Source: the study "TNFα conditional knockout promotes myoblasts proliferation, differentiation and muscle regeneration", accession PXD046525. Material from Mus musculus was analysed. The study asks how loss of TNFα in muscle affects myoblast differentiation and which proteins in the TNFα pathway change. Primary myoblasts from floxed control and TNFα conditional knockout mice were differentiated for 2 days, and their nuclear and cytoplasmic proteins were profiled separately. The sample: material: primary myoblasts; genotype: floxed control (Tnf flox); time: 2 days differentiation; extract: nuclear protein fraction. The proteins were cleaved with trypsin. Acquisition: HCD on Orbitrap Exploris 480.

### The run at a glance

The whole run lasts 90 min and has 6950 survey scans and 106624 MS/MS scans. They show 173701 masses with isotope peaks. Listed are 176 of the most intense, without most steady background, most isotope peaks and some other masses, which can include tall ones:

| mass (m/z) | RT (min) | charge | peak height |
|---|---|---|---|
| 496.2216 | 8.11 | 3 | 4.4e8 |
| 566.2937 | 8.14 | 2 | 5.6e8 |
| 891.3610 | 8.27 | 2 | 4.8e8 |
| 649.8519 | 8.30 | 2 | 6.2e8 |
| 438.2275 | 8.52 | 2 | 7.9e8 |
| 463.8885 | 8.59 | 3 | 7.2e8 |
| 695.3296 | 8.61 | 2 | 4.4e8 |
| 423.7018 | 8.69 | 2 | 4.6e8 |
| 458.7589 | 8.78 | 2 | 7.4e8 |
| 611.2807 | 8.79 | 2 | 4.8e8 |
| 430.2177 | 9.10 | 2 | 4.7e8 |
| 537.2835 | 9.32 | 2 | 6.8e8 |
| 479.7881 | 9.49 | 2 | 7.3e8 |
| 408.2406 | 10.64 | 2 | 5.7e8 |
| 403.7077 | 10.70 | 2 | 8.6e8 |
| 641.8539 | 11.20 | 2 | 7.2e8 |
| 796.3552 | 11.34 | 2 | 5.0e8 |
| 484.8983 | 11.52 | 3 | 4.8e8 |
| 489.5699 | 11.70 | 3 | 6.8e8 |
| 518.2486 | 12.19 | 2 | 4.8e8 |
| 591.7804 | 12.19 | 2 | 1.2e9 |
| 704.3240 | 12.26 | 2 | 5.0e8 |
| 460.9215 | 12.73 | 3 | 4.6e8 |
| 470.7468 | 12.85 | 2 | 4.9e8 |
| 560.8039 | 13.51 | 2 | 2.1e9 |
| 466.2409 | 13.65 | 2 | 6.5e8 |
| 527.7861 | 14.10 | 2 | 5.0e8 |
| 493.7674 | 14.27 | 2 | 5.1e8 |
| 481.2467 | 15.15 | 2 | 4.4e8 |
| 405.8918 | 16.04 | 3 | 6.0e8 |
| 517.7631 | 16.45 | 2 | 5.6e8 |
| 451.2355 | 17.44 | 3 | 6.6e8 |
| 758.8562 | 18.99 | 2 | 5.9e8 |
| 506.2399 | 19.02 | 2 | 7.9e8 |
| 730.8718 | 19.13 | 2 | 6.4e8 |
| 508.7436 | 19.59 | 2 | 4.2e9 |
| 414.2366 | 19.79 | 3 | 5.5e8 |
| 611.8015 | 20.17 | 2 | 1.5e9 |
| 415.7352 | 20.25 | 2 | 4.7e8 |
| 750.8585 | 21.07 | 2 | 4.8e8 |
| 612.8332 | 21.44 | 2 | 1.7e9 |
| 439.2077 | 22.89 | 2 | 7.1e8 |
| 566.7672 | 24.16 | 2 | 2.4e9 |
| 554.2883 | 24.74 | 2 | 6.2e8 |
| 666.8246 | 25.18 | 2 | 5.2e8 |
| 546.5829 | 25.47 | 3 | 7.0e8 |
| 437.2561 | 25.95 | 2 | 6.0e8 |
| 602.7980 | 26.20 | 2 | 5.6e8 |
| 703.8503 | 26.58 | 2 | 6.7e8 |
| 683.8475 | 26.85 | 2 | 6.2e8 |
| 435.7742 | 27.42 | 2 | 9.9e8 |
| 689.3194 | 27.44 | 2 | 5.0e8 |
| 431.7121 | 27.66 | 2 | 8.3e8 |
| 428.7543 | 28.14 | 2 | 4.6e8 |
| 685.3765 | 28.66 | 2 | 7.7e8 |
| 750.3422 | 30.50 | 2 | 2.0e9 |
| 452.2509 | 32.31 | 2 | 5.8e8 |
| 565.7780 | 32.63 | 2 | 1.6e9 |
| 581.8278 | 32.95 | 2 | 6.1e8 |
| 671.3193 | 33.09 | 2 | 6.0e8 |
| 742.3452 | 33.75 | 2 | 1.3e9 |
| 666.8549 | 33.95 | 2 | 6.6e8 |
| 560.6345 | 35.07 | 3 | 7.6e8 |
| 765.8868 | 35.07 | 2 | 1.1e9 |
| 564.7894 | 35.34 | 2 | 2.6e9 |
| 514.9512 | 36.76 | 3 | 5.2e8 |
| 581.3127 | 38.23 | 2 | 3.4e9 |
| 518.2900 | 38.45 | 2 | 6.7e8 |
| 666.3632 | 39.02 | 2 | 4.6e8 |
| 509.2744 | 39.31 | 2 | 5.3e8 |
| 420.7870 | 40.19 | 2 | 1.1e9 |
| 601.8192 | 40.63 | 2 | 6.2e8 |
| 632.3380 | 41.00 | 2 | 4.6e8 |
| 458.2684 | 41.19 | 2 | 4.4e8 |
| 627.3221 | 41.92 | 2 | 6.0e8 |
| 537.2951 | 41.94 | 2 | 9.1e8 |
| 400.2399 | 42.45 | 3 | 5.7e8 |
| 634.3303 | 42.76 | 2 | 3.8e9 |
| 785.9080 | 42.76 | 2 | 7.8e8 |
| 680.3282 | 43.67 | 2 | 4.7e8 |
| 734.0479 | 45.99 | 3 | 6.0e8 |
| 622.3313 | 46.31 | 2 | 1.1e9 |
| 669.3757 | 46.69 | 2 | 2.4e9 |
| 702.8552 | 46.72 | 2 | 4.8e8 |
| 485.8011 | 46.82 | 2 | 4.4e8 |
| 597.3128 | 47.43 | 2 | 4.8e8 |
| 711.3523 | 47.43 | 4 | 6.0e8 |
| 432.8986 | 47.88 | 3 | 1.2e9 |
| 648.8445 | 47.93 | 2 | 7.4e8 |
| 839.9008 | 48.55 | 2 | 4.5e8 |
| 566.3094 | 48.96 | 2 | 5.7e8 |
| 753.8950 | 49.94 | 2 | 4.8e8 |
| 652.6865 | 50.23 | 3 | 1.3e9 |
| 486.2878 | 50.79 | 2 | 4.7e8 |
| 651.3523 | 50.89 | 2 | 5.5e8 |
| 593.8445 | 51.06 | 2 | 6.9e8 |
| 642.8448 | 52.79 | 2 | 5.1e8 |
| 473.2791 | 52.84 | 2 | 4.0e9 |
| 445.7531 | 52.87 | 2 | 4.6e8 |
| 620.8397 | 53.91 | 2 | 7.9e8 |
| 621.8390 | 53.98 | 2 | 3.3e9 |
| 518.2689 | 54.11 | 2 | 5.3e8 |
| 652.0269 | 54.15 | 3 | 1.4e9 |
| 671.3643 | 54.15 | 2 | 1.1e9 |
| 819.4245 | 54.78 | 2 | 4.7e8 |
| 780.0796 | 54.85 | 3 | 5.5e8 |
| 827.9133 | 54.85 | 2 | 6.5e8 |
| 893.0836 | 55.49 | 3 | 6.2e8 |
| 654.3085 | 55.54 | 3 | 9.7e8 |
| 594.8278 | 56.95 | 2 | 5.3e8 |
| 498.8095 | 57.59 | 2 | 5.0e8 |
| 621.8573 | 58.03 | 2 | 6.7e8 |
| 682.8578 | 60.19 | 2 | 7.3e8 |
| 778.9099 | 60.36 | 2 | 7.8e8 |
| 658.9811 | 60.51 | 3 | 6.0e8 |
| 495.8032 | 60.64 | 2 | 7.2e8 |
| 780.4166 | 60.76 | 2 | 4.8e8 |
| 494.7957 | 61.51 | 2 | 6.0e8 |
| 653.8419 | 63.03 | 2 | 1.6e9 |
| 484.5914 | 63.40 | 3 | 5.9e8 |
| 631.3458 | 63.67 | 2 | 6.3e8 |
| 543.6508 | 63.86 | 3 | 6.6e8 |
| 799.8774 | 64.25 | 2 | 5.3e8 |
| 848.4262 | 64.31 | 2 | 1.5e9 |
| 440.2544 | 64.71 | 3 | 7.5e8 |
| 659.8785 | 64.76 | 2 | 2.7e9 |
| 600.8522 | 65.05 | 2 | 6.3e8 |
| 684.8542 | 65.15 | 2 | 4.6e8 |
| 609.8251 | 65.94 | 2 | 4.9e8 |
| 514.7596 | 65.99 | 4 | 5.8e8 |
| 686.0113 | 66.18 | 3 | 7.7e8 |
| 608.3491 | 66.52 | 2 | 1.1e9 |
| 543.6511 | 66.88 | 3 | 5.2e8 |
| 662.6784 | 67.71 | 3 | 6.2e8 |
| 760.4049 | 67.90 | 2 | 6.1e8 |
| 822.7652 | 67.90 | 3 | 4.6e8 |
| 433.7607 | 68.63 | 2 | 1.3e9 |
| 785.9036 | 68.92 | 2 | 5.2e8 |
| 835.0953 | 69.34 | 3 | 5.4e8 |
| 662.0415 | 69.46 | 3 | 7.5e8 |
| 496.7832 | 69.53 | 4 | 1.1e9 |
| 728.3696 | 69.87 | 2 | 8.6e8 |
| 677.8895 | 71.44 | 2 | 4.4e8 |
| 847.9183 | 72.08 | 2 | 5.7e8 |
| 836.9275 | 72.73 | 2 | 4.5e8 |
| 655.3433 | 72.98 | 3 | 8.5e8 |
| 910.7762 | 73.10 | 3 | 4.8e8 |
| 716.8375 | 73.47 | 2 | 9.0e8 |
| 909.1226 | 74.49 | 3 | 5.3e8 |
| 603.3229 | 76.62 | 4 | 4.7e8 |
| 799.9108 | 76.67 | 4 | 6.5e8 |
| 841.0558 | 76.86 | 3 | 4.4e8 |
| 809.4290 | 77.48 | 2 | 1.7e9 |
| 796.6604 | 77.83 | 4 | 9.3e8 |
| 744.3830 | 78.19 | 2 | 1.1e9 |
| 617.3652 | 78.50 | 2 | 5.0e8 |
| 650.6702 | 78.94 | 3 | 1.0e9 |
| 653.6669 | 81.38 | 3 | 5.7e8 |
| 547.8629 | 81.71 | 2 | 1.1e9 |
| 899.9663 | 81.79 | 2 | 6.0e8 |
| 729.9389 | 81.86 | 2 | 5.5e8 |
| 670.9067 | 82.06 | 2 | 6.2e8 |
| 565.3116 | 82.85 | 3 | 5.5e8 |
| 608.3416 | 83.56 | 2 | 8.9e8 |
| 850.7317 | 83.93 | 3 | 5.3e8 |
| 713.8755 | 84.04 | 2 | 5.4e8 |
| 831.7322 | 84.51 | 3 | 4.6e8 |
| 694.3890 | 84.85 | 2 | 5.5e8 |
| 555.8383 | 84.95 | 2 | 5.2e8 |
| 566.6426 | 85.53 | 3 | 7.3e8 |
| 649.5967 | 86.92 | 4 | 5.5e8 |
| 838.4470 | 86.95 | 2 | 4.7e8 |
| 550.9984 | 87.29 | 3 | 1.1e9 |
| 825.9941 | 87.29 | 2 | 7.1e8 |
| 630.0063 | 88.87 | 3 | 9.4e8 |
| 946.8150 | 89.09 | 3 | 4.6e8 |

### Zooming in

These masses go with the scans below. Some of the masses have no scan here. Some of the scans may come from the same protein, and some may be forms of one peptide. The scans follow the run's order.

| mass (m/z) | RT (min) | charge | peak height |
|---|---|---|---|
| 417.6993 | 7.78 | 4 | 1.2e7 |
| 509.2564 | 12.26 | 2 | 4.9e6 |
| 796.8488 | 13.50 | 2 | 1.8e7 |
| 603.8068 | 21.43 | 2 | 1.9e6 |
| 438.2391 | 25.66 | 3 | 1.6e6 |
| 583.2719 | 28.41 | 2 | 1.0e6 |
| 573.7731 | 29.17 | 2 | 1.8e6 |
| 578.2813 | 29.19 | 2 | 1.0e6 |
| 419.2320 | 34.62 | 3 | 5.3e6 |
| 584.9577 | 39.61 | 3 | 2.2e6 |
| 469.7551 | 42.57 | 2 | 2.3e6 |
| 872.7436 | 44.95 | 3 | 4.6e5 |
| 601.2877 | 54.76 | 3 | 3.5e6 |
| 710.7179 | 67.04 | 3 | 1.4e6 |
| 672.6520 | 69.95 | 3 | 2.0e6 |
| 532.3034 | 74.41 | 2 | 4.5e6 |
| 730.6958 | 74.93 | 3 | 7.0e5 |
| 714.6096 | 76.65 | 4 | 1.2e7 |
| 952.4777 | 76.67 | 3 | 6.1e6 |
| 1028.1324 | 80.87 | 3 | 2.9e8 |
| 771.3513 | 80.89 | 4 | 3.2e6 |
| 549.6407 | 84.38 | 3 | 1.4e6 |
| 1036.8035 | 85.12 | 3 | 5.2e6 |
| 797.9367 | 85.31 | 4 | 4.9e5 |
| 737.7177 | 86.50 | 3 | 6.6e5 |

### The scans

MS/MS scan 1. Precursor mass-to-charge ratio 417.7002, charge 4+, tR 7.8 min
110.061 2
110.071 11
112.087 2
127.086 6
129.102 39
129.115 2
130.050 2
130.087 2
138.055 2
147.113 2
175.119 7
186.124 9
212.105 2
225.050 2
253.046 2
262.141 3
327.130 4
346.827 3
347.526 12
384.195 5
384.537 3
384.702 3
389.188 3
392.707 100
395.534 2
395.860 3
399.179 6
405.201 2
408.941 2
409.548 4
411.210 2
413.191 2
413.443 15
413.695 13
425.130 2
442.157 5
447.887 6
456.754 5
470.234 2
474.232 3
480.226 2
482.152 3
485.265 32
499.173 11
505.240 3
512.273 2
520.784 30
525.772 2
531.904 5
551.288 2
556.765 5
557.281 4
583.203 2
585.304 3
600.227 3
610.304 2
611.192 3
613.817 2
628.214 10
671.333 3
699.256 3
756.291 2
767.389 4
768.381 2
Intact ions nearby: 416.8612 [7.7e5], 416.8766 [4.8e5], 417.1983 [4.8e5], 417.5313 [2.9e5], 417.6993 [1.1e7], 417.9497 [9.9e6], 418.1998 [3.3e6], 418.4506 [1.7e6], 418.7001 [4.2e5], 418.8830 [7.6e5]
Peak assignments: none
Hits: unknown

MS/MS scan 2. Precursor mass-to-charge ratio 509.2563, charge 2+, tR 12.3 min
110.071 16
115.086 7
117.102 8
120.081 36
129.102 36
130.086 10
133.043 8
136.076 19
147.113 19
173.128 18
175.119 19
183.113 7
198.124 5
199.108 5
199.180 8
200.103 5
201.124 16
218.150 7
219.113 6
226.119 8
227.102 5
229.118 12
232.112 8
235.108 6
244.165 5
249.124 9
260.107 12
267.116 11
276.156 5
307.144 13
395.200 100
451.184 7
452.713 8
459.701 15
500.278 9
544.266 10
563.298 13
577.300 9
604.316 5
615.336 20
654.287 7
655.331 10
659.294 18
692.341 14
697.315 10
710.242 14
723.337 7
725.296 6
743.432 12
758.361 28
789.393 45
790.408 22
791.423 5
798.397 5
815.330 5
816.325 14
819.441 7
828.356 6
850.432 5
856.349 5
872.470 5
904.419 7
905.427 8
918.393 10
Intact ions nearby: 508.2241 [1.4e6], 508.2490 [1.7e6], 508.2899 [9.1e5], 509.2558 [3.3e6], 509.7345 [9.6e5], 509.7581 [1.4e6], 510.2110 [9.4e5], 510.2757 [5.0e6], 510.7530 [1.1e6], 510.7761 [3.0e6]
Peak assignments: 175.119 y1, 563.298 y4, 692.341 y5, 789.393 y6, 395.200 y6²⁺, 904.419 y7, 452.713 y7²⁺, 229.118 b2, 201.124 a2, 905.427 y7 M+1
Hits:
- LDPEEMKR, probability 99%
Another precursor seems to contribute: VC[Carbamidomethyl]VDTHMR/2 at m/z 509.24, with 260.107 b2, 544.266 y4, 659.294 y5, 758.361 y6, 918.393 y7

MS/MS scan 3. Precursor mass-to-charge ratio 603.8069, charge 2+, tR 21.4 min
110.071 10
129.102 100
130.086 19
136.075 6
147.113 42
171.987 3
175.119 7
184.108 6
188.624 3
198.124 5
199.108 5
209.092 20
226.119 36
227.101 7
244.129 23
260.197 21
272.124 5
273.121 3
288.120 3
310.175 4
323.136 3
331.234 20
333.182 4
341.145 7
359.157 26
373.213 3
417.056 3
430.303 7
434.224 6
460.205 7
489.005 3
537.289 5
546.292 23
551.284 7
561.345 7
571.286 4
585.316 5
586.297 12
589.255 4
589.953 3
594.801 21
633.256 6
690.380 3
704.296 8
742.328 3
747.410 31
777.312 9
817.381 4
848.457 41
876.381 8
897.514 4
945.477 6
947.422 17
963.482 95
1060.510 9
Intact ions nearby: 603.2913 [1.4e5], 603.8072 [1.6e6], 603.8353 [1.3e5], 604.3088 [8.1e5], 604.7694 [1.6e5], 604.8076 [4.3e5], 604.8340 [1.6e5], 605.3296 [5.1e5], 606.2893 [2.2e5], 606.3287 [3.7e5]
Peak assignments: 147.113 y1, 260.197 y2, 331.234 y3, 430.303 y4, 561.345 y5, 690.380 y6, 747.410 y7, 848.457 y8, 963.482 y9, 546.292 y10²⁺, 244.129 b2, 359.157 b3, 460.205 b4, 777.312 b7, 876.381 b8, 947.422 b9, 1060.510 b10, 129.102 y1-H2O, 130.086 y1-NH3, 945.477 y9-H2O, 537.289 y10-H2O²⁺, 226.119 b2-H2O, 227.101 b2-NH3, 341.145 b3-H2O, 594.801 precursor-H2O²⁺, 288.120 TGE internal
Hits:
- DKDTGEMVALK, probability 99%

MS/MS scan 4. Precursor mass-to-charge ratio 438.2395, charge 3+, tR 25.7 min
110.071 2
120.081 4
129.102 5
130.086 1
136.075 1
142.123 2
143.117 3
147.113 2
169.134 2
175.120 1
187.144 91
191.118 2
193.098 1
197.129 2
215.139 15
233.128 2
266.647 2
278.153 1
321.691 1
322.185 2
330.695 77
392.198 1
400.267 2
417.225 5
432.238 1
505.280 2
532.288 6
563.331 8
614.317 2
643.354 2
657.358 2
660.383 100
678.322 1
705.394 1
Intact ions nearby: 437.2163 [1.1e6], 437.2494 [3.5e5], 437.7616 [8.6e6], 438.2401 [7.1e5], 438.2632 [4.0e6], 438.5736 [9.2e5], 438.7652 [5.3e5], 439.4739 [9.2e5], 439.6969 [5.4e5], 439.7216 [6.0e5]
Peak assignments: 147.113 y1, 278.153 y2, 392.198 y3, 505.280 y4, 705.394 y6, 417.225 y7²⁺, 129.102 y1-H2O, 130.086 y1-NH3, 678.322 b6-NH3, 432.238 precursor-H2O³⁺, 110.071 Imm-H
Hits:
- QLTHQSIINMK, probability 90%

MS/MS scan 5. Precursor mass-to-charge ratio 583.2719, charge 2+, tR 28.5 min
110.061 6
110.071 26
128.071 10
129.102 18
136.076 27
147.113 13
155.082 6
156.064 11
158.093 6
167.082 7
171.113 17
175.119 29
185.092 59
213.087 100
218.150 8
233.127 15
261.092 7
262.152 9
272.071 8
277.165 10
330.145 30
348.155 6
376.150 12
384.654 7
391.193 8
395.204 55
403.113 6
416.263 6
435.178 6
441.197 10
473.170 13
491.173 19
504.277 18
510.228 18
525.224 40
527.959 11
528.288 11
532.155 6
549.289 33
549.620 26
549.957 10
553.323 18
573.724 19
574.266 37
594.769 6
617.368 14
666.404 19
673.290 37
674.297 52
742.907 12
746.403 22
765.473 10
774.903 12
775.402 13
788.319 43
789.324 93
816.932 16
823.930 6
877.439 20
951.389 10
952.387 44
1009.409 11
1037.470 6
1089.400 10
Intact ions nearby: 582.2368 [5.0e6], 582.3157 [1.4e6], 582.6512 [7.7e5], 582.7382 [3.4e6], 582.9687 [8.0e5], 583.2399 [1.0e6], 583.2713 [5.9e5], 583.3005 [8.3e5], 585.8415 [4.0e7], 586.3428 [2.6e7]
Peak assignments: 175.119 y1, 262.152 y2, 391.193 y3, 504.277 y4, 617.368 y5, 746.403 y6, 877.439 y7, 1037.470 y8, 158.093 y1-NH3, 510.228 y8-H2O²⁺, 272.071 b2-NH3, 403.113 b3-NH3, 532.155 b4-NH3, 574.266 precursor-H2O²⁺
Hits:
- QC[Carbamidomethyl]MEIIESR, probability 99%
Another precursor seems to contribute: TPGAM[Oxidation]EHELVLHQLR/3 at m/z 582.97, with 416.263 y3, 553.323 y4, 666.404 y5, 765.473 y6

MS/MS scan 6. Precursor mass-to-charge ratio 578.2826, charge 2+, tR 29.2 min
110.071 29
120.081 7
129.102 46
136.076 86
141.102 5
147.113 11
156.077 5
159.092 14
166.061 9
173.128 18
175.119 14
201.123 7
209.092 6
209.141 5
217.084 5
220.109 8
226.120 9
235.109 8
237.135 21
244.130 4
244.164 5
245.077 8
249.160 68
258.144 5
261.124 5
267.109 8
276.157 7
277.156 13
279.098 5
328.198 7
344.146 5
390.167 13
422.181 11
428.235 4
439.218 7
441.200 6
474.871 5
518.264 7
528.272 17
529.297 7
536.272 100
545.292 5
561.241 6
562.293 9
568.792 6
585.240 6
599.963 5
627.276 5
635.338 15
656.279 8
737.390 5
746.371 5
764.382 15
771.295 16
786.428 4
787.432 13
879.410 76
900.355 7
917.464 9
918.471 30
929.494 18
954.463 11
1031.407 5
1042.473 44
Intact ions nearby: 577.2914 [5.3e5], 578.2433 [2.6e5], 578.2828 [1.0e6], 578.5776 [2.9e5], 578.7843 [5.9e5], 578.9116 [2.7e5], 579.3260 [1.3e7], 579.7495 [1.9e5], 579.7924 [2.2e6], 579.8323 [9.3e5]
Peak assignments: 147.113 y1, 276.157 y2, 439.218 y3, 536.272 y4, 635.338 y5, 764.382 y6, 879.410 y7, 1042.473 y8, 277.156 b2, 129.102 y1-H2O, 258.144 y2-H2O, 518.264 y4-H2O, 746.371 y6-H2O, 249.160 a2, 217.084 DE-CO internal, 245.077 DE internal, 261.124 PY internal, 279.098 YD internal, 344.146 DEV internal, 390.167 PYE internal, 441.200 DEVP internal, 136.076 Imm-Y
Hits:
- IYDEVPYEK, probability 99%

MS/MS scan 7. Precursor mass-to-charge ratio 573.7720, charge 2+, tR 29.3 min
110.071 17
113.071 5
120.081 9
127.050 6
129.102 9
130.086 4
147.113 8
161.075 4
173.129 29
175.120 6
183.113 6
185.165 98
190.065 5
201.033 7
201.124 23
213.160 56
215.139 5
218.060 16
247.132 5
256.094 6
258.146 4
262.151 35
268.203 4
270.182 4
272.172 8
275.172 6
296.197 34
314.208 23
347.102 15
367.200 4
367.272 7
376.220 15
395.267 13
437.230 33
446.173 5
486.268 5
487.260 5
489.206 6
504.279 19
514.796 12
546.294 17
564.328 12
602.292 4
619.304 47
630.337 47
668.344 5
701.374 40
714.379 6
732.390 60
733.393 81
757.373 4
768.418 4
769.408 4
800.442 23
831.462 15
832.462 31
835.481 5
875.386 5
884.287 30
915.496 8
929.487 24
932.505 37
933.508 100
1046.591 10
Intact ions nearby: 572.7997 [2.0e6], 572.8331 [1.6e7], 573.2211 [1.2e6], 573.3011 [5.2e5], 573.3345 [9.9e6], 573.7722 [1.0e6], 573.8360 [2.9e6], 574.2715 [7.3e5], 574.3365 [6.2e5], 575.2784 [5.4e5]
Peak assignments: 175.120 y1, 272.172 y2, 630.337 y6, 701.374 y7, 800.442 y8, 929.487 y9, 218.060 b2, 347.102 b3, 446.173 b4, 190.065 a2, 120.081 Imm-F
Hits:
- GC[Carbamidomethyl]EVAPGFGPR, probability 99%

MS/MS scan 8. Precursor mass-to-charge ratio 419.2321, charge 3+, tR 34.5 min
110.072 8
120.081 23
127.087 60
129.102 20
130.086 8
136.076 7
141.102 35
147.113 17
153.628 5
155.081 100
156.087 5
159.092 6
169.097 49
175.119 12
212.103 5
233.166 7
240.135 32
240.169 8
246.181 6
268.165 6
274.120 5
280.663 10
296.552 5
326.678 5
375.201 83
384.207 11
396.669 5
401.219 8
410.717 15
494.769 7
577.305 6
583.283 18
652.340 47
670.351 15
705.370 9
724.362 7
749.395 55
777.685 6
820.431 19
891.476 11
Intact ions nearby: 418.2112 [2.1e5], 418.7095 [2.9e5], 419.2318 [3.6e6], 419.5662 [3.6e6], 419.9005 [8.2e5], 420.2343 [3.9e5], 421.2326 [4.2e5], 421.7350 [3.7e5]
Peak assignments: none
Hits: no peptide assigned

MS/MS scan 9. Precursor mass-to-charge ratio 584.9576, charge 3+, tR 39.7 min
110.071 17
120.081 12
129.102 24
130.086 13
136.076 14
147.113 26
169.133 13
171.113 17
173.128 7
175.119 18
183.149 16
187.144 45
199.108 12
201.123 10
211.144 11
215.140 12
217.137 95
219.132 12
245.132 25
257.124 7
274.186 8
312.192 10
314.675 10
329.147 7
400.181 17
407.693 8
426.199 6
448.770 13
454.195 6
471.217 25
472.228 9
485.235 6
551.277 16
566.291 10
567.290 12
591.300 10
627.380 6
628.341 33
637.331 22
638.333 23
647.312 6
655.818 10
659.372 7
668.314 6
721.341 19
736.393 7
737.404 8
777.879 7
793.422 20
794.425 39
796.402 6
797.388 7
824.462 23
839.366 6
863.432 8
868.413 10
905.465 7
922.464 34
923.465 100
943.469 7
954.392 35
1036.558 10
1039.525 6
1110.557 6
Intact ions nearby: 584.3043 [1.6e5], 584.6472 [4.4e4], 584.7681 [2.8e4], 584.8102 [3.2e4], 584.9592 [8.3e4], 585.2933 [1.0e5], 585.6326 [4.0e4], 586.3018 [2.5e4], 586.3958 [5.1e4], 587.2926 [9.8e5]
Peak assignments: 147.113 y1, 1039.525 y9, 1110.557 y10, 591.300 y11²⁺, 655.818 y12²⁺, 721.341 y13²⁺, 777.879 y14²⁺, 551.277 y15³⁺, 199.108 b2, 312.192 b3, 129.102 y1-H2O, 130.086 y1-NH3, 647.312 y12-NH3²⁺, 171.113 a2, 110.071 Imm-H
Hits:
- TPLMEAAENNHLDAVK, probability 90%
Another precursor seems to contribute: MIEGVAYEVR/2 at m/z 583.80, with 175.119 y1, 245.132 b2, 274.186 y2, 566.291 y4, 637.331 y5, 793.422 y7, 922.464 y8

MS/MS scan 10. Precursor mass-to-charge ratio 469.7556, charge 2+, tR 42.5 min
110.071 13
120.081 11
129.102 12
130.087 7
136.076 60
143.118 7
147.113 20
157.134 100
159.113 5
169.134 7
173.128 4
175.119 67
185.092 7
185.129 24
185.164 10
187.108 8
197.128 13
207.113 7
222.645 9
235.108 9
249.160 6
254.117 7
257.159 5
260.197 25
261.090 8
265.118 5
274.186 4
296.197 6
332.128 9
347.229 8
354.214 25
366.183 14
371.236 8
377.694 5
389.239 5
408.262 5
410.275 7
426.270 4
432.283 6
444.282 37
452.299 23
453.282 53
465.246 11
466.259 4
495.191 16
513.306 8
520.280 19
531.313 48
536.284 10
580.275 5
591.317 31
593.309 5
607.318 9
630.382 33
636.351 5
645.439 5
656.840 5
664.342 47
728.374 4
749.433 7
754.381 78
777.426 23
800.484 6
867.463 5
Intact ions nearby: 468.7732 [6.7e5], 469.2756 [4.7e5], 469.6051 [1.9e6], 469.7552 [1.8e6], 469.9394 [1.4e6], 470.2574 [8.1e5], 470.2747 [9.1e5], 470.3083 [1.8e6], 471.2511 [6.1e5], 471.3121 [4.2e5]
Peak assignments: 147.113 y1, 260.197 y2, 389.239 y3, 520.280 y4, 591.317 y5, 754.381 y6, 377.694 y6²⁺, 867.463 y7, 185.129 b2, 129.102 y1-H2O, 130.087 y1-NH3, 157.134 a2, 332.128 AME internal, 495.191 YAME internal, 136.076 Imm-Y
Hits:
- ALYAMEIK, probability 99%

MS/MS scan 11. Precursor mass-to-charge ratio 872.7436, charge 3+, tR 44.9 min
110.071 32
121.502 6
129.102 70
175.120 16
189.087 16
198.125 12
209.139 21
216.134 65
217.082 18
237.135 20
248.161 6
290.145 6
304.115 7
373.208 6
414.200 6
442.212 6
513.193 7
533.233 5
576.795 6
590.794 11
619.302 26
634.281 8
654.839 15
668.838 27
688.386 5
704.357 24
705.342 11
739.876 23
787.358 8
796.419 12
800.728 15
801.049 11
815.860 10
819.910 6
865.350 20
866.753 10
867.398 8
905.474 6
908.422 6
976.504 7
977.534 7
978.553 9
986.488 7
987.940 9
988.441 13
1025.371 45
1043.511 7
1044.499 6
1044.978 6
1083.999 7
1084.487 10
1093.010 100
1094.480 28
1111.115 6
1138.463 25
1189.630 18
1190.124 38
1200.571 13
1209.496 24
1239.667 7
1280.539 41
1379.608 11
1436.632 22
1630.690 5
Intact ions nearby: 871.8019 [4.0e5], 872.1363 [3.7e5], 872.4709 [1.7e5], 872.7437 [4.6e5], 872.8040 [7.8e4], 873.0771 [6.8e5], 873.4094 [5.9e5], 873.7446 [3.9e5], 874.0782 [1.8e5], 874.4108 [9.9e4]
Peak assignments: 175.120 y1, 290.145 y2, 533.233 y4, 634.281 y5, 865.350 y7, 1025.371 y8, 513.193 y8²⁺, 1138.463 y9, 1209.496 y10, 1280.539 y11, 1379.608 y12, 1436.632 y13, 787.358 y14²⁺, 1630.690 y15, 815.860 y15²⁺, 987.940 y18²⁺, 1093.010 y20²⁺, 1200.571 y22²⁺, 217.082 b2, 304.115 b3, 986.488 b9, 1043.511 b10, 590.794 b11²⁺, 619.302 b12²⁺, 668.838 b13²⁺, 704.357 b14²⁺, 739.876 b15²⁺, 796.419 b16²⁺, 1083.999 y20-H2O²⁺, 1084.487 y20-NH3²⁺, 414.200 b4-H2O, 189.087 a2, 198.125 SK-H2O internal, 216.134 SK internal, 442.212 PIC[Carbamidomethyl]A internal, 110.071 Imm-H, 988.441 y18²⁺ M+1
Hits:
- SESKPIC[Carbamidomethyl]AIGHGVAALC[Carbamidomethyl]C[Carbamidomethyl]ATNEDR, probability 90%

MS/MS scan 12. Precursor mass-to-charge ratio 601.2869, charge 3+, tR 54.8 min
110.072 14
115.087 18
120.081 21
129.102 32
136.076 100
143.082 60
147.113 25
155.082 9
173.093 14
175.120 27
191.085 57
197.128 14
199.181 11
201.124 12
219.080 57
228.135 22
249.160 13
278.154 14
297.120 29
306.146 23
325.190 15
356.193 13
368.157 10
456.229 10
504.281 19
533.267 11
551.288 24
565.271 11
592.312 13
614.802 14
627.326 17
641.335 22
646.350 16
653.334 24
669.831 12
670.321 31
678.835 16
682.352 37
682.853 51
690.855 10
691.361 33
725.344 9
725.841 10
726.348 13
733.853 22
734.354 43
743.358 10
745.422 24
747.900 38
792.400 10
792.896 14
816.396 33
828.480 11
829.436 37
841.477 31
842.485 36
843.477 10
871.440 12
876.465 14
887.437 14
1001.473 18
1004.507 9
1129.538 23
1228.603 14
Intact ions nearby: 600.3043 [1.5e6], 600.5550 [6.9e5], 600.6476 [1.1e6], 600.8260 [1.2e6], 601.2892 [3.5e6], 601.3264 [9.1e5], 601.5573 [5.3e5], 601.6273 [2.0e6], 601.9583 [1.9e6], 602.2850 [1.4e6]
Peak assignments: 147.113 y1, 504.281 y4, 641.335 y5, 871.440 y7, 1129.538 y9, 565.271 y9²⁺, 1228.603 y10, 614.802 y10²⁺, 678.835 y11²⁺, 792.400 y13²⁺, 219.080 b2, 129.102 y1-H2O, 669.831 y11-H2O²⁺, 670.321 y11-NH3²⁺, 733.853 y12-H2O²⁺, 734.354 y12-NH3²⁺, 191.085 a2, 356.193 VQQ internal, 110.072 Imm-H, 792.896 y13²⁺ M+1
Hits:
- SMVQQVEEMVHTQQK, probability 90%

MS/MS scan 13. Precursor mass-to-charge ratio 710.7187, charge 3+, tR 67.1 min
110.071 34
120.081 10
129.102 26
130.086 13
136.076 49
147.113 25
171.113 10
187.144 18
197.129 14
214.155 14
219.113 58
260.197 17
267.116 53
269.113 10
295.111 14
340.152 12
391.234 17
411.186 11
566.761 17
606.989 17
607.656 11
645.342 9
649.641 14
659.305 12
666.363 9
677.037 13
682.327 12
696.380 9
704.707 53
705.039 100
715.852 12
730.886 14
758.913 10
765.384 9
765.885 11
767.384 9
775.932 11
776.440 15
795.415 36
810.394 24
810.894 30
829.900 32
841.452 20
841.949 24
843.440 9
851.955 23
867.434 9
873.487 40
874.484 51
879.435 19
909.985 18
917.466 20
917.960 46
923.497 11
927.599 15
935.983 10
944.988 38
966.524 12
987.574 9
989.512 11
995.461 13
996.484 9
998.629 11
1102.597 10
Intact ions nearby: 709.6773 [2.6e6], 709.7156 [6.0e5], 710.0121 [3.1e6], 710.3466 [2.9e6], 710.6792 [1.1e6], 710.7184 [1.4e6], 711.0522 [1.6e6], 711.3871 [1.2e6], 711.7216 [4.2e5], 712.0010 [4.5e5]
Peak assignments: 147.113 y1, 260.197 y2, 187.144 y3²⁺, 927.599 y8, 998.629 y9, 775.932 y15²⁺, 841.452 y16²⁺, 909.985 y17²⁺, 606.989 y17³⁺, 966.524 y18²⁺, 677.037 y19³⁺, 995.461 b10, 566.761 b11²⁺, 659.305 b13²⁺, 715.852 b14²⁺, 765.384 b15²⁺, 829.900 b16²⁺, 879.435 b17²⁺, 935.983 b18²⁺, 129.102 y1-H2O, 130.086 y1-NH3, 696.380 y13-NH3²⁺, 171.113 a2, 704.707 precursor-H2O³⁺, 705.039 precursor-NH3³⁺, 110.071 Imm-H, 765.885 b15²⁺ M+1, 776.440 y15²⁺ M+1, 841.949 y16²⁺ M+1
Hits:
- TPLHMAASEGHANIVEVLLK, probability 99%

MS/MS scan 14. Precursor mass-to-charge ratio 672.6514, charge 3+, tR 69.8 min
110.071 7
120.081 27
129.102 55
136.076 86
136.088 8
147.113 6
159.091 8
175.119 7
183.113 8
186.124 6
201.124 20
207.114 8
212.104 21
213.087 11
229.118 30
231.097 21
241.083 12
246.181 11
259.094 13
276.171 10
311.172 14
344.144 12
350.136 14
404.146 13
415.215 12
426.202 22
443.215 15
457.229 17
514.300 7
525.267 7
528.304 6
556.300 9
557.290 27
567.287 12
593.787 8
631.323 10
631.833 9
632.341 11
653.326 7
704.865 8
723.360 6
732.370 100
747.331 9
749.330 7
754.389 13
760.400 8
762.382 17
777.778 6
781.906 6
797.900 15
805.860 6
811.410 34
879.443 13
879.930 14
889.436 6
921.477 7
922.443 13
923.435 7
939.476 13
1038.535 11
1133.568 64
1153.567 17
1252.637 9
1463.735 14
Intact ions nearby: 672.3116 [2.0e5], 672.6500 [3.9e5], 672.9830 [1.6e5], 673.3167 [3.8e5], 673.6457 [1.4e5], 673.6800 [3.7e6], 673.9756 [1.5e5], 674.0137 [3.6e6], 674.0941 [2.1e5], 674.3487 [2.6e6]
Peak assignments: 147.113 y1, 246.181 y2, 632.341 y5, 760.400 y6, 889.436 y7, 1133.568 y9, 567.287 y9²⁺, 704.865 y11²⁺, 762.382 y12²⁺, 797.900 y13²⁺, 259.094 b2, 129.102 y1-H2O, 241.083 b2-H2O, 404.146 b3-H2O, 231.097 a2, 350.136 YAD internal, 120.081 Imm-F, 136.076 Imm-Y, 159.091 Imm-W
Hits:
- EEYADFKPFEQAWEVK, probability 99%

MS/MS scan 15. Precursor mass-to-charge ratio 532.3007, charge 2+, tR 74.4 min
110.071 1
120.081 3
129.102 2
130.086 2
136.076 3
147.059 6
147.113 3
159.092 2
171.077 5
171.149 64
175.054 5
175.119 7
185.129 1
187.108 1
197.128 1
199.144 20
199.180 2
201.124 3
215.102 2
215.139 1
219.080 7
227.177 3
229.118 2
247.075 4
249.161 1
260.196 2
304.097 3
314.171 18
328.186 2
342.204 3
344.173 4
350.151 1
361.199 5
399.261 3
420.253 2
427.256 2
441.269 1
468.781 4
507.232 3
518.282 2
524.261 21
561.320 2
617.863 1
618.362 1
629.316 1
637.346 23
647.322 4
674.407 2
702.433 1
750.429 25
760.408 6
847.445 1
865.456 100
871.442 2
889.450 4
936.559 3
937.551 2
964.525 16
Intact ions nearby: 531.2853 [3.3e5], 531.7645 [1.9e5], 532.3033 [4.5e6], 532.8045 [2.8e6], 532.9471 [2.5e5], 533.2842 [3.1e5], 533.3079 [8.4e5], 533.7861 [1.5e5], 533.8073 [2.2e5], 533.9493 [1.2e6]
Peak assignments: 175.119 y1, 361.199 y2, 524.261 y3, 637.346 y4, 750.429 y5, 865.456 y6, 964.525 y7, 199.144 b2, 314.171 b3, 427.256 b4, 344.173 y2-NH3, 507.232 y3-NH3, 847.445 y6-H2O, 171.149 a2, 399.261 a4, 187.108 VD-CO internal, 199.180 LL-CO internal, 201.124 DL-CO internal, 215.102 VD internal, 227.177 LL internal, 229.118 DL internal, 328.186 VDL internal, 342.204 DLL internal, 350.151 YW internal, 441.269 VDLL internal, 136.076 Imm-Y, 159.092 Imm-W
Hits:
- VVDLLYWR, probability 99%

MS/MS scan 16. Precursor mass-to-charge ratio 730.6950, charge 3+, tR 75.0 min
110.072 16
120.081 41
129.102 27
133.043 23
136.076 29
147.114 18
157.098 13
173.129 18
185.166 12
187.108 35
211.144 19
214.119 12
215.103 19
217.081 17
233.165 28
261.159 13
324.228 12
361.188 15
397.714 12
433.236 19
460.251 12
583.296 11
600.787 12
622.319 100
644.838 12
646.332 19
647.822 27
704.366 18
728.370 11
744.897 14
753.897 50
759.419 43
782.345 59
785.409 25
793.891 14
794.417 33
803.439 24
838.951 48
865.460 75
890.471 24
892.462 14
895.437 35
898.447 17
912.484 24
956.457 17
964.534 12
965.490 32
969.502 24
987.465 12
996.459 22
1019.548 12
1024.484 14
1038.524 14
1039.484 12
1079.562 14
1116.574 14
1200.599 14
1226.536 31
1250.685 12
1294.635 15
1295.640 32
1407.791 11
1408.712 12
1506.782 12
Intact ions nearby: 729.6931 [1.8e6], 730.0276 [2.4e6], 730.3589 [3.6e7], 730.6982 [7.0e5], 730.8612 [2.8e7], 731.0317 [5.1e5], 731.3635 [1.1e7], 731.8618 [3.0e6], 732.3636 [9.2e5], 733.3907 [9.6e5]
Peak assignments: 147.114 y1, 622.319 y5, 782.345 y6, 895.437 y7, 1024.484 y8, 1226.536 y10, 211.144 b2, 324.228 b3, 794.417 b7, 865.460 b8, 964.534 b9, 1079.562 b10, 1295.640 b12, 1408.712 b13, 129.102 y1-H2O, 133.043 Imm-C(cam), 136.076 Imm-Y
Hits:
- IPIPC[Carbamidomethyl]VNAVDSELC[Carbamidomethyl]PTNYK, probability 99%
Another precursor seems to contribute: DVEDEILWVGER/2 at m/z 730.36, with 215.103 b2, 460.251 y4, 646.332 y5, 759.419 y6, 1116.574 y9

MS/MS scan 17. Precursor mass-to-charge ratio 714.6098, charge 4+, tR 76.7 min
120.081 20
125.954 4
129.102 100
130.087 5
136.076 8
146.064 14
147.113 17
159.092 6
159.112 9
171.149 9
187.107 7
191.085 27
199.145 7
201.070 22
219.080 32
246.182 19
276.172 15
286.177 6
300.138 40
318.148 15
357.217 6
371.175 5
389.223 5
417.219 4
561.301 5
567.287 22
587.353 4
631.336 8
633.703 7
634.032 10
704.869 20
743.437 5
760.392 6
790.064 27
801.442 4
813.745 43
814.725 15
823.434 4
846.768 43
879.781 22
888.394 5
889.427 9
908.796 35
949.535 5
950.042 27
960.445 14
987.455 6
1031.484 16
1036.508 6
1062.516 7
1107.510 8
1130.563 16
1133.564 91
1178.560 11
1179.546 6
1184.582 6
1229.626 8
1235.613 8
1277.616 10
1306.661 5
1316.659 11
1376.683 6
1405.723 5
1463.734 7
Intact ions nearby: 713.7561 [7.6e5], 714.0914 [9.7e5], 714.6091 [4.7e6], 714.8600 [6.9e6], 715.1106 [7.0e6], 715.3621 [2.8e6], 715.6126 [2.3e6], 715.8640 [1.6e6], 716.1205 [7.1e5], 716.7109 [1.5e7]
Against scan 14, this peptide measures about 839.48 Da heavier. The peaks in common include that scan's y1, y2, y6, y7, y9, y9²⁺ and y11²⁺.
Peak assignments: 147.113 y1, 246.182 y2, 561.301 y4, 760.392 y6, 889.427 y7, 1036.508 y8, 1133.564 y9, 567.287 y9²⁺, 631.336 y10²⁺, 704.869 y11²⁺, 1184.582 y19²⁺, 790.064 y19³⁺, 813.745 y20³⁺, 846.768 y21³⁺, 879.781 y22³⁺, 908.796 y23³⁺, 219.080 b2, 318.148 b3, 417.219 b4, 129.102 y1-H2O, 130.087 y1-NH3, 357.217 y3-H2O, 201.070 b2-H2O, 300.138 b3-H2O, 823.434 b8-NH3, 191.085 a2, 389.223 a4, 159.112 SV-CO internal, 171.149 VV-CO internal, 187.107 SV internal, 199.145 VV internal, 276.172 FK internal, 286.177 SVV internal, 120.081 Imm-F, 136.076 Imm-Y, 159.092 Imm-W
Hits:
- MSVVAPVREEYADFKPFEQAWEVK, probability 99%

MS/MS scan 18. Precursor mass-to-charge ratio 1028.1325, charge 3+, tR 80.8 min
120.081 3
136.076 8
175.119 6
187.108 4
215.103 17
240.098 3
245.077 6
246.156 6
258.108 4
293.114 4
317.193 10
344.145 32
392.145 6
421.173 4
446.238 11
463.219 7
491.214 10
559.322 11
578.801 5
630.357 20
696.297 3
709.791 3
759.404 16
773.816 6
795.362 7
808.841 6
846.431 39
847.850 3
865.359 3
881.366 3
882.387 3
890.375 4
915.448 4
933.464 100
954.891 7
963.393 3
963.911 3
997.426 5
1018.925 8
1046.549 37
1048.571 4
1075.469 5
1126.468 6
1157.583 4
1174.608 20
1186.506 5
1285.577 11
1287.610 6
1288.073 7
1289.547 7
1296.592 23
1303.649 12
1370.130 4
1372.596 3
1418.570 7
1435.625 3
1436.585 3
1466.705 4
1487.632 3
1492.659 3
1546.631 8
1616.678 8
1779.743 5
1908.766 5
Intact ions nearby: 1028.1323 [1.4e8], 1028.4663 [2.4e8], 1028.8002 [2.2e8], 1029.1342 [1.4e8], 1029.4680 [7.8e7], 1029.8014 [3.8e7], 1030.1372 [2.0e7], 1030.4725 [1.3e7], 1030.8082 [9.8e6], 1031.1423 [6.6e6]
Peak assignments: 175.119 y1, 246.156 y2, 317.193 y3, 446.238 y4, 559.322 y5, 630.357 y6, 759.404 y7, 846.431 y8, 933.464 y9, 1046.549 y10, 1174.608 y11, 1303.649 y12, 1466.705 y13, 1296.592 y23²⁺, 1370.130 y24²⁺, 215.103 b2, 344.145 b3, 491.214 b4, 1186.506 b10, 1285.577 b11, 1372.596 b12, 1487.632 b13, 1616.678 b14, 808.841 b14²⁺, 1779.743 b15, 890.375 b15²⁺, 1908.766 b16, 954.891 b16²⁺, 1018.925 b17²⁺, 1075.469 b18²⁺, 915.448 y9-H2O, 1157.583 y11-NH3, 578.801 y11-H2O²⁺, 1288.073 y23-NH3²⁺, 881.366 b15-H2O²⁺, 187.108 a2, 463.219 a4, 240.098 EQ-H2O internal, 245.077 DE internal, 258.108 EQ internal, 293.114 EY internal, 392.145 DEF internal, 421.173 YEQ internal, 696.297 PLC[Carbamidomethyl]GHM internal, 120.081 Imm-F, 136.076 Imm-Y
Hits:
- VDEFPLC[Carbamidomethyl]GHMVSDEYEQLSSEALEAAR, probability 99%

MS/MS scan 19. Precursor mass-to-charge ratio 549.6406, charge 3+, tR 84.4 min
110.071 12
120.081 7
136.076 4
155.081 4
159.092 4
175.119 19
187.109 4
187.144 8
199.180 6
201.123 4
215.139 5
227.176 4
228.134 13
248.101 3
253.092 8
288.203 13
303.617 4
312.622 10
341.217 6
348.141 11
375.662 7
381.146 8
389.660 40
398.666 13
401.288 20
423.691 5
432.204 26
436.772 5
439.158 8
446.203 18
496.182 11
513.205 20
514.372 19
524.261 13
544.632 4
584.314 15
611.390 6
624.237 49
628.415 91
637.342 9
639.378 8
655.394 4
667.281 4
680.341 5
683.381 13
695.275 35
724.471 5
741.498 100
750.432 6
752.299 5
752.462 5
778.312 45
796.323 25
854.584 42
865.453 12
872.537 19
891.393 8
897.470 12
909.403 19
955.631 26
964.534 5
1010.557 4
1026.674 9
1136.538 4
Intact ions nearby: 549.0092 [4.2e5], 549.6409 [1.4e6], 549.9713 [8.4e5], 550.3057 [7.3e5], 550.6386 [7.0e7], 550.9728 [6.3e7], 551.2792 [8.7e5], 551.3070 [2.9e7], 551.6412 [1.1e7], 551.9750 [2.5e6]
Peak assignments: 175.119 y1, 524.261 y3, 637.342 y4, 750.432 y5, 865.453 y6, 964.534 y7, 584.314 b4, 683.381 b5, 897.470 b7, 1010.557 b8, 136.076 Imm-Y, 159.092 Imm-W
Hits:
- [Delta:H(2)C(2)]-WKDKVVDLLYWR, probability 40%

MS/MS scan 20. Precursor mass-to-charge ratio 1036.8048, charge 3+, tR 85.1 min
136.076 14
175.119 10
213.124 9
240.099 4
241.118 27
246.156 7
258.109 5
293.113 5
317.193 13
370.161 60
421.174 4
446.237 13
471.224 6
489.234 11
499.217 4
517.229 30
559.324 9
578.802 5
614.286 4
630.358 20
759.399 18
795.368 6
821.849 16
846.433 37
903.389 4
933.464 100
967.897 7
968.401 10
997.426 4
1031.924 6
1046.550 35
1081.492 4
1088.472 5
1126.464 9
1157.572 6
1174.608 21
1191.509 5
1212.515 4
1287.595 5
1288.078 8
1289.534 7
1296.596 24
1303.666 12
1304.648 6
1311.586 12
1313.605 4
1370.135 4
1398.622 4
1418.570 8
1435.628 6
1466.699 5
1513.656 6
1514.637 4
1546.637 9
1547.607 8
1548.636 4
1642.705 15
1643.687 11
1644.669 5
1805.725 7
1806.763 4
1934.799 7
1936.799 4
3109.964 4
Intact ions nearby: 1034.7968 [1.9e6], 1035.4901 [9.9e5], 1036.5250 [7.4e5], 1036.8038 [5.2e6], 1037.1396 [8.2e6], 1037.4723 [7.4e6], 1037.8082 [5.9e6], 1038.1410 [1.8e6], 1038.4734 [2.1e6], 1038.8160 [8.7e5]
Compared with scan 18, the neutral mass is about 26.02 Da heavier. Recurring here: scan 18's y7, y8, y9, y10, y11, y13, y23²⁺ and y24²⁺. Shifted by that mass: that scan's b2 to 241.118, b3 to 370.161, b4 to 517.229, b10 to 1212.515, b11 to 1311.586.
Peak assignments: 175.119 y1, 246.156 y2, 317.193 y3, 446.237 y4, 559.324 y5, 630.358 y6, 759.399 y7, 846.433 y8, 933.464 y9, 1046.550 y10, 1174.608 y11, 1466.699 y13, 1296.596 y23²⁺, 1370.135 y24²⁺, 241.118 b2, 370.161 b3, 517.229 b4, 614.286 b5, 1212.515 b10, 1311.586 b11, 1398.622 b12, 1513.656 b13, 1642.705 b14, 821.849 b14²⁺, 903.389 b15²⁺, 1934.799 b16, 967.897 b16²⁺, 1031.924 b17²⁺, 1088.472 b18²⁺, 1157.572 y11-NH3, 578.802 y11-H2O²⁺, 1287.595 y23-H2O²⁺, 1288.078 y23-NH3²⁺, 499.217 b4-H2O, 213.124 a2, 489.234 a4, 240.099 EQ-H2O internal, 258.109 EQ internal, 293.113 EY internal, 421.174 YEQ internal, 136.076 Imm-Y, 968.401 b16²⁺ M+1
Hits:
- [Delta:H(2)C(2)]-VDEFPLC[Carbamidomethyl]GHMVSDEYEQLSSEALEAAR, probability 60%

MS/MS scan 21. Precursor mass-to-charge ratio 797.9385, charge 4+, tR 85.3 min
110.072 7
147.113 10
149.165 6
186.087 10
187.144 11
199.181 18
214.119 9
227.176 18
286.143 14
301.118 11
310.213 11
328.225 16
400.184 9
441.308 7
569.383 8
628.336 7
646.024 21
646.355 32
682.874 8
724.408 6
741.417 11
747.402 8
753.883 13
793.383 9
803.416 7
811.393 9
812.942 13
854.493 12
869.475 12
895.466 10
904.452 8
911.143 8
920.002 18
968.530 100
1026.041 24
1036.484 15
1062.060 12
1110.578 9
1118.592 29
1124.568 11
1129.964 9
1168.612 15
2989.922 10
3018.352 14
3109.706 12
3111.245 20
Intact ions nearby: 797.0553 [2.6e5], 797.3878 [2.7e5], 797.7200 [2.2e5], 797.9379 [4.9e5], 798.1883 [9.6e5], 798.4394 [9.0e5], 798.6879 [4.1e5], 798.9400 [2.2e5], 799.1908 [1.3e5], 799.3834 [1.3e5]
Peak assignments: 147.113 y1, 812.942 y14²⁺, 869.475 y15²⁺, 920.002 y16²⁺, 968.530 y17²⁺, 646.024 y17³⁺, 1026.041 y18²⁺, 1118.592 y20²⁺, 227.176 b2, 328.225 b3, 441.308 b4, 741.417 b7, 854.493 b8, 310.213 b3-H2O, 199.181 a2, 186.087 NA internal, 214.119 VN internal, 286.143 DGL internal, 400.184 VNAD internal, 110.072 Imm-H, 646.355 y17³⁺ M+1
Hits:
- LLTLQDGLVNADPTILFHTC[Carbamidomethyl]HSIAQVIAK, probability 90%

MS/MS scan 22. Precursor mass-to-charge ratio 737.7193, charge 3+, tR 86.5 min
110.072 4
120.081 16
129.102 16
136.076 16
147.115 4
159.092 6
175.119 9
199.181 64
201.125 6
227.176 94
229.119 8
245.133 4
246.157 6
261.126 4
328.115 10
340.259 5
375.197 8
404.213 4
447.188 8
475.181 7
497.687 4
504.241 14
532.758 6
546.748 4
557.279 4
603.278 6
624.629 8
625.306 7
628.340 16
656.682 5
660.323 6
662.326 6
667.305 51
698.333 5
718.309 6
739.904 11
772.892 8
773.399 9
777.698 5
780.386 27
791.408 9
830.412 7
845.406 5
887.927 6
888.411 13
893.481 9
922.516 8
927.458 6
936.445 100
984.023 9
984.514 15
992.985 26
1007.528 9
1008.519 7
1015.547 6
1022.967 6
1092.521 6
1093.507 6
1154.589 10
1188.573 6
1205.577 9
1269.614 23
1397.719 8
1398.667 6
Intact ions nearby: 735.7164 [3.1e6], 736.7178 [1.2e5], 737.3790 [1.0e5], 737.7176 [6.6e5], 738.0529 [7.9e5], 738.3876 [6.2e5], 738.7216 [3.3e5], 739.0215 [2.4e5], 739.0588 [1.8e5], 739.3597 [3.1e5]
Peak assignments: 175.119 y1, 246.157 y2, 375.197 y3, 504.241 y4, 667.305 y5, 780.386 y6, 893.481 y7, 1007.528 y8, 1154.589 y9, 1269.614 y10, 1397.719 y11, 772.892 y12²⁺, 830.412 y13²⁺, 887.927 y14²⁺, 936.445 y15²⁺, 624.629 y15³⁺, 992.985 y16²⁺, 662.326 y16³⁺, 227.176 b2, 340.259 b3, 199.181 a2, 328.115 PDD internal, 475.181 PDDF internal, 603.278 PDDFK internal, 718.309 PDDFKD internal, 120.081 Imm-F, 136.076 Imm-Y, 773.399 y12²⁺ M+1
Hits:
- LLLPDDFKDFNLLYEEAR, probability 99%

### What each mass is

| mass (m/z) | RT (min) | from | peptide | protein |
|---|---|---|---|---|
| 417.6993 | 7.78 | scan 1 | no label | - |
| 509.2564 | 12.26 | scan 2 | LDPEEMKR | Tomm5 |
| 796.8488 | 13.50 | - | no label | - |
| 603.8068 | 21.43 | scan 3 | DKDTGEMVALK | Cdk13 |
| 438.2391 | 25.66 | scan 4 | QLTHQSIINMK | Cdk13 |
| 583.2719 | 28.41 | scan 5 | QC[Carbamidomethyl]MEIIESR | Gabpb1 |
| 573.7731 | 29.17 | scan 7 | GC[Carbamidomethyl]EVAPGFGPR | Afap1l1 |
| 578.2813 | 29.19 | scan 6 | IYDEVPYEK | Afap1l1 |
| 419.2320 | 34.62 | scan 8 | no label | - |
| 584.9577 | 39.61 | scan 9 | TPLMEAAENNHLDAVK | Ehmt1 |
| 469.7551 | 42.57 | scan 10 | ALYAMEIK | Palmd |
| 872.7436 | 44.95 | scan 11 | SESKPIC[Carbamidomethyl]AIGHGVAALC[Carbamidomethyl]C[Carbamidomethyl]ATNEDR | Gatd1 |
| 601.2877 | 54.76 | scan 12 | SMVQQVEEMVHTQQK | Palmd |
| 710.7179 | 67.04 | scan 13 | TPLHMAASEGHANIVEVLLK | Gabpb1 |
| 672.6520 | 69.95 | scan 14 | EEYADFKPFEQAWEVK | Rtn4 |
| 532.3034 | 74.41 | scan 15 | VVDLLYWR | Rtn4 |
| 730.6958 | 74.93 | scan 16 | IPIPC[Carbamidomethyl]VNAVDSELC[Carbamidomethyl]PTNYK | Ehmt1 |
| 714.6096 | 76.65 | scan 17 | MSVVAPVREEYADFKPFEQAWEVK | Rtn4 |
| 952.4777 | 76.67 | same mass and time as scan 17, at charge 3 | MSVVAPVREEYADFKPFEQAWEVK | Rtn4 |
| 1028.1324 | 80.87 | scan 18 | VDEFPLC[Carbamidomethyl]GHMVSDEYEQLSSEALEAAR | Rpl10 (or a close relative) |
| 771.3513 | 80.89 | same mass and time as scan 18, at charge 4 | VDEFPLC[Carbamidomethyl]GHMVSDEYEQLSSEALEAAR | Rpl10 (or a close relative) |
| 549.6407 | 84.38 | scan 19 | [Delta:H(2)C(2)]-WKDKVVDLLYWR (only a guess) | a variant or close relative of Rtn4, if the peptide is right |
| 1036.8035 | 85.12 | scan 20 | [Delta:H(2)C(2)]-VDEFPLC[Carbamidomethyl]GHMVSDEYEQLSSEALEAAR (uncertain) | Rpl10 (or a close relative), if the peptide is right |
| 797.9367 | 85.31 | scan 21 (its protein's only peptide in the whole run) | LLTLQDGLVNADPTILFHTC[Carbamidomethyl]HSIAQVIAK | Mroh1 (rests on one peptide) |
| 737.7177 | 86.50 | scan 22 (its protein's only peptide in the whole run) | LLLPDDFKDFNLLYEEAR | Kctd15 (rests on one peptide) |

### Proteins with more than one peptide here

- Scans 3 and 4: 2 peptides of Cyclin-dependent kinase 13 (Cdk13, Q69ZA1). These scans cover residues 724-734 and 758-768 of its 1511 residues.
- Scans 5 and 13: 2 peptides of GA-binding protein subunit beta-1 (Gabpb1, Q00420). These scans cover residues 73-92 and 318-326 of its 383 residues.
- Scans 6 and 7: 2 peptides of Actin filament-associated protein 1-like 1 (Afap1l1, Q8BZI0). These scans cover residues 465-475 and 556-564 of its 768 residues.
- Scans 9 and 16: 2 peptides of Histone-lysine N-methyltransferase EHMT1 (Ehmt1, Q5DW34). These scans cover residues 806-821 and 1019-1037 of its 1296 residues.
- Scans 10 and 12: 2 peptides of Palmdelphin (Palmd, Q9JHU2). These scans cover residues 171-178 and 331-345 of its 551 residues.
- Scans 14, 15 and 17: 3 peptides of Reticulon-4 (Rtn4, Q99P72). These scans cover residues 357-380 and 975-982 of its 1162 residues. Scan 19 may belong here too.